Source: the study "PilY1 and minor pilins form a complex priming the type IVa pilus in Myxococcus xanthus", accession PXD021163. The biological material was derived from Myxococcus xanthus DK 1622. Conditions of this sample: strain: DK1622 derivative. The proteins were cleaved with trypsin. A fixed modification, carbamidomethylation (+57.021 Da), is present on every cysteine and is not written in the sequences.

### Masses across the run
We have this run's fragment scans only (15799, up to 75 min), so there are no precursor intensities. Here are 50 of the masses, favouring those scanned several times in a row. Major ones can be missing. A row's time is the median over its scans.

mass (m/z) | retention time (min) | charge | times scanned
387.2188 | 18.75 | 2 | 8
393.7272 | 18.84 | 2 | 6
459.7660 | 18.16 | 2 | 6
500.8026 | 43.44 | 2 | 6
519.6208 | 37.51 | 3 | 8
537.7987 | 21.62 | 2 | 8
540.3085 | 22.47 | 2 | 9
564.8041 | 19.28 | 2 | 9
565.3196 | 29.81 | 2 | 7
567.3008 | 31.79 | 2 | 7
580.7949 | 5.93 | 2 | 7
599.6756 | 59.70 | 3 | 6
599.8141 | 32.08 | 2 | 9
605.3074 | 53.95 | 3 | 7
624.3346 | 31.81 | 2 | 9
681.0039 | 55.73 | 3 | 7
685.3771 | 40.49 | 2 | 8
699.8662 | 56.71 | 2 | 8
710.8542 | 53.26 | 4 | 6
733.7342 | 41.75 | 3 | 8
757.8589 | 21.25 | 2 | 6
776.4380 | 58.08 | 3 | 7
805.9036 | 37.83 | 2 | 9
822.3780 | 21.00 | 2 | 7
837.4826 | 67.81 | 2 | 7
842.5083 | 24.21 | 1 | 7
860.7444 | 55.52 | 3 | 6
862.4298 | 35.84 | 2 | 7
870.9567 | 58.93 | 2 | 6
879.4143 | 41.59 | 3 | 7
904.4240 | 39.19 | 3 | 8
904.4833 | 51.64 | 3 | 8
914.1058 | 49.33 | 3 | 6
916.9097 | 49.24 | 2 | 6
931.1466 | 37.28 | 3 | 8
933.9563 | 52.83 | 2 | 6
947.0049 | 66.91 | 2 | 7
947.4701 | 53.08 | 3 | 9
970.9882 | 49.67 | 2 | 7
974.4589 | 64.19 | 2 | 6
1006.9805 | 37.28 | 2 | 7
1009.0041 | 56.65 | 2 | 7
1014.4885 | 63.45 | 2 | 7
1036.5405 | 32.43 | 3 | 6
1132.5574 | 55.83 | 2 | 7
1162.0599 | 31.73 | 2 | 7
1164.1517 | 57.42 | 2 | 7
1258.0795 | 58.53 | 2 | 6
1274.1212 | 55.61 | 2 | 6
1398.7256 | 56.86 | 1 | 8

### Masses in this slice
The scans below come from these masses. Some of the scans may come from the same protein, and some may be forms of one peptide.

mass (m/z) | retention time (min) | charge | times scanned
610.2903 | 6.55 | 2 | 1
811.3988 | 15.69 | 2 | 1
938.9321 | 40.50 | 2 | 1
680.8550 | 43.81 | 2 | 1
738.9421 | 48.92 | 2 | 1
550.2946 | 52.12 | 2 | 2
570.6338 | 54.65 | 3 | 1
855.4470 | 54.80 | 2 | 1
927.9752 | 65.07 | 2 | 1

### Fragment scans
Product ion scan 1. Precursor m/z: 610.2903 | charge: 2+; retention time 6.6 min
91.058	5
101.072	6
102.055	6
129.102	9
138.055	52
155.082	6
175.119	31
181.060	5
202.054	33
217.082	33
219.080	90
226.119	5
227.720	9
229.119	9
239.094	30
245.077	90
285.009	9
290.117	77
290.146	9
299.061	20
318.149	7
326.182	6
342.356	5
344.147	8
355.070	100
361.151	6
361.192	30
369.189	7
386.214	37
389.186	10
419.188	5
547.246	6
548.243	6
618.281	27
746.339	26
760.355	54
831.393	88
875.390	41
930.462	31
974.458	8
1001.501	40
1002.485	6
Interpreted peaks: 175.119 -> y1, 386.214 -> y4, 760.355 -> y8, 831.393 -> y9, 930.462 -> y10, 1001.501 -> y11, 219.080 -> b2, 290.117 -> b3, 389.186 -> b4, 369.189 -> y4-NH3, 155.082 -> b2-CH4SO, 226.119 -> b3-CH4SO, 361.192 -> a4, 318.149 -> M(ox)AV internal, 102.055 -> immonium E
Candidate: AM(ox)AVAGSTEPGGR
Certainty: 99%
Next best: nothing close
From: Treponemal membrane protein B-like protein (MXAN_5193, Q1D1X7)

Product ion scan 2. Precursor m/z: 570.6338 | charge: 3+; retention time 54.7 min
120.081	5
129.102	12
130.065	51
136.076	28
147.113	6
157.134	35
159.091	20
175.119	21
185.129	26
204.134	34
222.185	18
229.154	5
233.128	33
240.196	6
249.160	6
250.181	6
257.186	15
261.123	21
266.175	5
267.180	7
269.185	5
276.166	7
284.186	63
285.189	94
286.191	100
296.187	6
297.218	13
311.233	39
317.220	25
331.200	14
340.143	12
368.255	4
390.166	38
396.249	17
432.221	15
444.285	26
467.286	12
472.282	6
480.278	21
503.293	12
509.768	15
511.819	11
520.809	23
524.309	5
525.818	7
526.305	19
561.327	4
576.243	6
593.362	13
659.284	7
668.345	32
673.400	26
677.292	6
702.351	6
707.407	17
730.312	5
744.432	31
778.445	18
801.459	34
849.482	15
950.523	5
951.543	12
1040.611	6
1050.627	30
Interpreted peaks: 147.113 -> y1, 204.134 -> y2, 317.220 -> y3, 480.278 -> y4, 593.362 -> y5, 707.407 -> y6, 778.445 -> y7, 849.482 -> y8, 950.523 -> y9, 185.129 -> b2, 129.102 -> y1-H2O, 157.134 -> a2, 390.166 -> PYE internal, 576.243 -> PYEW internal, 677.292 -> PYEWT internal, 136.076 -> immonium Y, 159.091 -> immonium W
Candidate: LAPYEWTAANLYIGK
Certainty: 99%
Next best: nothing close
From: Treponemal membrane protein B-like protein (MXAN_5193, Q1D1X7)

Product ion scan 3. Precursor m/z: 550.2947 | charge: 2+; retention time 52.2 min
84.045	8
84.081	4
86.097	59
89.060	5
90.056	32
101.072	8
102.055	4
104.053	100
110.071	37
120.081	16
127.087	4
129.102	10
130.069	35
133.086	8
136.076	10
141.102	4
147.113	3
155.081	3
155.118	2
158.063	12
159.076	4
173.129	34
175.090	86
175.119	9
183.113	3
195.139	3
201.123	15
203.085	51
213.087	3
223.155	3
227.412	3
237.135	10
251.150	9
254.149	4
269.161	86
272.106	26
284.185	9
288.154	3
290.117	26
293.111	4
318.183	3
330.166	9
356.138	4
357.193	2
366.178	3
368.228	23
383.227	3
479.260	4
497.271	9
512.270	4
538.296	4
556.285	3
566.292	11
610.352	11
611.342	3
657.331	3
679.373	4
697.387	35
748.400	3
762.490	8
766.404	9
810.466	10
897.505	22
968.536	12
Interpreted peaks: 269.161 -> y2, 368.228 -> y3, 497.271 -> y4, 610.352 -> y5, 697.387 -> y6, 810.466 -> y7, 897.505 -> y8, 968.536 -> y9, 203.085 -> b2, 290.117 -> b3, 251.150 -> y2-H2O, 479.260 -> y4-H2O, 679.373 -> y6-H2O, 272.106 -> b3-H2O, 175.090 -> a2, 159.076 -> AS internal, 173.129 -> SL-CO internal, 183.113 -> SL-H2O internal, 201.123 -> SL internal, 237.135 -> VH internal, 288.154 -> SLS internal, 330.166 -> SLE internal, 366.178 -> EVH internal, 84.045 -> immonium E-H2O, 86.097 -> immonium L/I, 102.055 -> immonium E, 104.053 -> immonium M, 110.071 -> immonium H
Candidate: MASLSLEVHL
Certainty: 99%
Next best: nothing close
From: TonB-dependent receptor (MXAN_7331, Q1CVX9)

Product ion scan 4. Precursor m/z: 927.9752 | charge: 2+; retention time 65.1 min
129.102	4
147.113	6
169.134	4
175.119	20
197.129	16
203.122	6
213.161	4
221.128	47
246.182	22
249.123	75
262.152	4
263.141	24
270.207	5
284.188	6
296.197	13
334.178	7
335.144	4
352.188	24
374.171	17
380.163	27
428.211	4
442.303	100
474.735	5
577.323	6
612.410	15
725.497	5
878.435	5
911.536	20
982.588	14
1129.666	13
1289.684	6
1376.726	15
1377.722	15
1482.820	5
Interpreted peaks: 147.113 -> y1, 246.182 -> y2, 442.303 -> y4, 612.410 -> y6, 725.497 -> y7, 982.588 -> y10, 1129.666 -> y11, 1289.684 -> y12, 1376.726 -> y13, 249.123 -> b2, 380.163 -> b3, 129.102 -> y1-H2O, 221.128 -> a2, 169.134 -> PV-CO internal, 197.129 -> PV internal, 296.197 -> PVV internal, 1377.722 -> y13 13C
Candidate: TFMVSCFAGEIGIPVVK
Certainty: 99%
Next best: nothing close
From: Uncharacterized AAA domain-containing protein ycf46 (MXAN_5695, Q1D0J0)

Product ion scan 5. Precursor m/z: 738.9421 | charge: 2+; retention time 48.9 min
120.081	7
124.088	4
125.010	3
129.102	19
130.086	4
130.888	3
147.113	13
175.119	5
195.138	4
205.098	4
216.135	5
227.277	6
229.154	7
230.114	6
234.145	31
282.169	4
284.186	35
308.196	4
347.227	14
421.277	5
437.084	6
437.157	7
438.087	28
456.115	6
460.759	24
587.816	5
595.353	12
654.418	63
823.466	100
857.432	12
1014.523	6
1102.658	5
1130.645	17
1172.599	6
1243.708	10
Interpreted peaks: 147.113 -> y1, 234.145 -> y2, 347.227 -> y3, 654.418 -> y6, 595.353 -> b5, 823.466 -> b7, 460.759 -> b8(2+), 1130.645 -> b10, 129.102 -> y1-H2O, 130.086 -> y1-NH3, 216.135 -> y2-H2O, 1102.658 -> a10, 308.196 -> PPI internal, 421.277 -> PPII internal
Candidate: RLPLDIDPPIISK
Certainty: 99%
Next best: nothing close
From: Efflux transporter, AcrB/AcrD/AcrF family, inner membrane component (MXAN_3903, Q1D5J0)

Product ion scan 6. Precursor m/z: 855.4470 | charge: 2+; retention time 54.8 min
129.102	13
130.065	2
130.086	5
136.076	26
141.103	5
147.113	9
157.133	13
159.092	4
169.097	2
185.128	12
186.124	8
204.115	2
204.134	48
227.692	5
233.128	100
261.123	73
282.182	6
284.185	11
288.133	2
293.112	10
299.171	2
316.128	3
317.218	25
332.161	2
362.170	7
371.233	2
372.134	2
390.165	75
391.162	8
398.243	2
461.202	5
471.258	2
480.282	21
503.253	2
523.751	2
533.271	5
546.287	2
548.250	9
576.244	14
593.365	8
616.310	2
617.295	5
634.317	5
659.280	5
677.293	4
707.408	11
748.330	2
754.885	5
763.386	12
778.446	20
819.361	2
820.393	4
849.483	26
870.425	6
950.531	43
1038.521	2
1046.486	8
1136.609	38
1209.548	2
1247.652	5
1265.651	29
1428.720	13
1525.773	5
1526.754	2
The same neutral mass as scan 2, at another charge and at about the same time. Recurring here: scan 2's y2, y3, y4, y5, y6, y7, y8 and y9.
Interpreted peaks: 147.113 -> y1, 204.134 -> y2, 317.218 -> y3, 480.282 -> y4, 593.365 -> y5, 707.408 -> y6, 778.446 -> y7, 849.483 -> y8, 950.531 -> y9, 1136.609 -> y10, 1265.651 -> y11, 1428.720 -> y12, 1525.773 -> y13, 763.386 -> y13(2+), 185.128 -> b2, 282.182 -> b3, 129.102 -> y1-H2O, 130.086 -> y1-NH3, 186.124 -> y2-H2O, 1247.652 -> y11-H2O, 157.133 -> a2, 141.103 -> AP-CO internal, 169.097 -> AP internal, 233.128 -> PY-CO internal, 261.123 -> PY internal, 288.133 -> WT internal, 293.112 -> YE internal, 299.171 -> ANL internal, 316.128 -> EW internal, 332.161 -> APY internal, 390.165 -> PYE internal, 461.202 -> APYE internal, 576.244 -> PYEW internal, 677.293 -> PYEWT internal, 748.330 -> PYEWTA internal, 136.076 -> immonium Y, 159.092 -> immonium W
Candidate: LAPYEWTAANLYIGK
Certainty: 99%
Next best: nothing close
From: Treponemal membrane protein B-like protein (MXAN_5193, Q1D1X7)

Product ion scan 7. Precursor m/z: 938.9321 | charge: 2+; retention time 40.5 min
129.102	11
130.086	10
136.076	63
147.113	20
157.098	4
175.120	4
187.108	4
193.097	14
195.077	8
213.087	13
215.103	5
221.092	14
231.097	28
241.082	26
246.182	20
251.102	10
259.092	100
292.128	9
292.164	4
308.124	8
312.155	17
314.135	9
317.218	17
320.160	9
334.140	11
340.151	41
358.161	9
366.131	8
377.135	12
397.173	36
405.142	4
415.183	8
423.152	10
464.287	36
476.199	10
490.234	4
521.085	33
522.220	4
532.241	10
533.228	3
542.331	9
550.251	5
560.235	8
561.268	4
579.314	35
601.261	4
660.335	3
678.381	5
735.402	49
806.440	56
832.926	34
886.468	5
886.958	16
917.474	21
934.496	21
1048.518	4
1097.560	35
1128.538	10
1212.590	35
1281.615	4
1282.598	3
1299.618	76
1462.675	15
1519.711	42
Interpreted peaks: 147.113 -> y1, 246.182 -> y2, 317.218 -> y3, 464.287 -> y4, 579.314 -> y5, 678.381 -> y6, 735.402 -> y7, 806.440 -> y8, 934.496 -> y9, 1097.560 -> y10, 1212.590 -> y11, 1299.618 -> y12, 1462.675 -> y13, 1519.711 -> y14, 259.092 -> b2, 358.161 -> b3, 415.183 -> b4, 129.102 -> y1-H2O, 130.086 -> y1-NH3, 917.474 -> y9-NH3, 1281.615 -> y12-H2O, 1282.598 -> y12-NH3, 241.082 -> b2-H2O, 340.151 -> b3-H2O, 397.173 -> b4-H2O, 560.235 -> b5-H2O, 231.097 -> a2, 157.098 -> VG internal, 187.108 -> VD-CO internal, 193.097 -> GY-CO internal, 215.103 -> VD internal, 221.092 -> GY internal, 251.102 -> YS internal, 292.128 -> YQ internal, 308.124 -> GYS internal, 320.160 -> VGY internal, 334.140 -> DFA internal, 366.131 -> YSD internal, 423.152 -> GYSD internal, 136.076 -> immonium Y
Candidate: EEVGYSDYQAGVDFAVK
Certainty: 99%
Next best: nothing close
From: Treponemal membrane protein B-like protein (MXAN_5193, Q1D1X7)

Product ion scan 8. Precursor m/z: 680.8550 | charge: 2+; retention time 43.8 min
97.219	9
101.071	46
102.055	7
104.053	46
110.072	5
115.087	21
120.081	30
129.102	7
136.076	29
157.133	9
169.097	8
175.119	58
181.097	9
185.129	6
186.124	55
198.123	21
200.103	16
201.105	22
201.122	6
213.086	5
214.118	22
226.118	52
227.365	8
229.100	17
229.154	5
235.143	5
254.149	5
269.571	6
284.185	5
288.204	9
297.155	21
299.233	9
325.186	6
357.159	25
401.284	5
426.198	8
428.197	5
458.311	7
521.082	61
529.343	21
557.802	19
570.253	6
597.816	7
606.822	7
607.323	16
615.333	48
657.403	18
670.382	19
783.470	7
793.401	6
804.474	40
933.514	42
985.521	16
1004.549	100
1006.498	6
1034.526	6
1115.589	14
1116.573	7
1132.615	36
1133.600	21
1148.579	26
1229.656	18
Interpreted peaks: 175.119 -> y1, 288.204 -> y2, 401.284 -> y3, 529.343 -> y4, 657.403 -> y5, 804.474 -> y6, 933.514 -> y7, 1004.549 -> y8, 1132.615 -> y9, 1229.656 -> y10, 615.333 -> y10(2+), 229.100 -> b2, 357.159 -> b3, 428.197 -> b4, 1115.589 -> y9-NH3, 557.802 -> y9-H2O(2+), 606.822 -> y10-NH3(2+), 201.105 -> a2, 198.123 -> PQ-CO internal, 200.103 -> QA internal, 226.118 -> PQ internal, 297.155 -> PQA internal, 426.198 -> PQAE internal, 101.071 -> immonium Q, 102.055 -> immonium E, 104.053 -> immonium M, 120.081 -> immonium F
Candidate: MPQAEFQQILR
Certainty: 99%
Next best: nothing close
From: Efflux transporter, AcrB/AcrD/AcrF family, inner membrane component (MXAN_3903, Q1D5J0)

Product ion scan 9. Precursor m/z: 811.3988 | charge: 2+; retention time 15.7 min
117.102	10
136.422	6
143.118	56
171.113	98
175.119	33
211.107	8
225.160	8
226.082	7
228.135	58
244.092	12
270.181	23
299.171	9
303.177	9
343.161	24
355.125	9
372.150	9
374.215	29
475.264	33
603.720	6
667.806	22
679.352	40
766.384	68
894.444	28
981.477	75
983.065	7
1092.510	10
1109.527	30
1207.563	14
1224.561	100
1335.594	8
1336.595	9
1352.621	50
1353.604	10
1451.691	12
Interpreted peaks: 175.119 -> y1, 303.177 -> y2, 374.215 -> y3, 475.264 -> y4, 679.352 -> y6, 766.384 -> y7, 894.444 -> y8, 981.477 -> y9, 1109.527 -> y10, 1224.561 -> y11, 1352.621 -> y12, 1451.691 -> y13, 171.113 -> b2, 270.181 -> b3, 1092.510 -> y10-NH3, 1335.594 -> y12-NH3, 667.806 -> y12-H2O(2+), 143.118 -> a2, 228.135 -> VQ internal, 244.092 -> QD internal, 343.161 -> VQD internal, 372.150 -> QDQ internal, 1336.595 -> y12-NH3 13C
Candidate: AVVQDQSQSGFTAQR
Certainty: 99%
Next best: nothing close
From: Efflux transporter, AcrB/AcrD/AcrF family, inner membrane component (MXAN_3903, Q1D5J0)

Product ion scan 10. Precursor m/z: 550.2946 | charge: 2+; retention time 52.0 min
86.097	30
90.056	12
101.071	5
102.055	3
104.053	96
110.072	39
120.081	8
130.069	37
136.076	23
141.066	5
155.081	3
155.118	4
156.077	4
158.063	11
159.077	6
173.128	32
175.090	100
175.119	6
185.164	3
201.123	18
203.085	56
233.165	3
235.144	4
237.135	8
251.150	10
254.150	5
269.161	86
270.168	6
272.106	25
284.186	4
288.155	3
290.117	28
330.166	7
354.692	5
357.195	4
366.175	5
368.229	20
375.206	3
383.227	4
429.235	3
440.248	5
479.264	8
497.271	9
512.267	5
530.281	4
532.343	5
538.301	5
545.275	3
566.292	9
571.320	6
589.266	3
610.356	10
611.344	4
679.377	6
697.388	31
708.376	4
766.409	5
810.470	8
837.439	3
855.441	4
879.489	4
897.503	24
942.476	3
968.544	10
The same precursor as scan 3 and at about the same time. Shared peaks include scan 3's y2, y3, y4, y5, y6, y7, y8 and y9.
Interpreted peaks: 269.161 -> y2, 368.229 -> y3, 497.271 -> y4, 610.356 -> y5, 697.388 -> y6, 810.470 -> y7, 897.503 -> y8, 968.544 -> y9, 203.085 -> b2, 290.117 -> b3, 251.150 -> y2-H2O, 479.264 -> y4-H2O, 679.377 -> y6-H2O, 879.489 -> y8-H2O, 440.248 -> y8-H2O(2+), 272.106 -> b3-H2O, 175.090 -> a2, 141.066 -> AS-H2O internal, 159.077 -> AS internal, 173.128 -> SL-CO internal, 201.123 -> SL internal, 237.135 -> VH internal, 288.155 -> SLS internal, 330.166 -> SLE internal, 366.175 -> EVH internal, 429.235 -> SLEV internal, 86.097 -> immonium L/I, 102.055 -> immonium E, 104.053 -> immonium M, 110.072 -> immonium H
Candidate: MASLSLEVHL
Certainty: 99%
Next best: nothing close
From: TonB-dependent receptor (MXAN_7331, Q1CVX9)
Looks chimeric with: ADYVLFSFHGLPER (3+), giving 175.119 -> y1, 571.320 -> y5, 708.376 -> y6, 855.441 -> y7, 942.476 -> y8

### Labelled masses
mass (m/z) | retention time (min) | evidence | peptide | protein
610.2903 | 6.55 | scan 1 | AM(ox)AVAGSTEPGGR | Treponemal membrane protein B-like protein (Q1D1X7)
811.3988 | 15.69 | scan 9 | AVVQDQSQSGFTAQR | Efflux transporter, AcrB/AcrD/AcrF family, inner membrane component (Q1D5J0)
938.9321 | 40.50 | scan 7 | EEVGYSDYQAGVDFAVK | Treponemal membrane protein B-like protein (Q1D1X7)
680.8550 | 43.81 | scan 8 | MPQAEFQQILR | Efflux transporter, AcrB/AcrD/AcrF family, inner membrane component (Q1D5J0)
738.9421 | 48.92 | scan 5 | RLPLDIDPPIISK | Efflux transporter, AcrB/AcrD/AcrF family, inner membrane component (Q1D5J0)
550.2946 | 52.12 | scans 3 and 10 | MASLSLEVHL | TonB-dependent receptor (Q1CVX9)
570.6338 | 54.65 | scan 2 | LAPYEWTAANLYIGK | Treponemal membrane protein B-like protein (Q1D1X7)
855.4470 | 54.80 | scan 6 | LAPYEWTAANLYIGK | Treponemal membrane protein B-like protein (Q1D1X7)
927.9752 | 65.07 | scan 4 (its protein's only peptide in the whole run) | TFMVSCFAGEIGIPVVK | Uncharacterized AAA domain-containing protein ycf46 (Q1D0J0) (rests on one peptide)

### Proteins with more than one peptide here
- Scans 1, 2, 6 and 7: 3 peptides of Treponemal membrane protein B-like protein (MXAN_5193, Q1D1X7). These scans cover residues 44-58, 61-77 and 89-101 of its 105 residues.
- Scans 5, 8 and 9: 3 peptides of Efflux transporter, AcrB/AcrD/AcrF family, inner membrane component (MXAN_3903, Q1D5J0). These scans cover residues 118-130, 621-631 and 642-656 of its 1041 residues.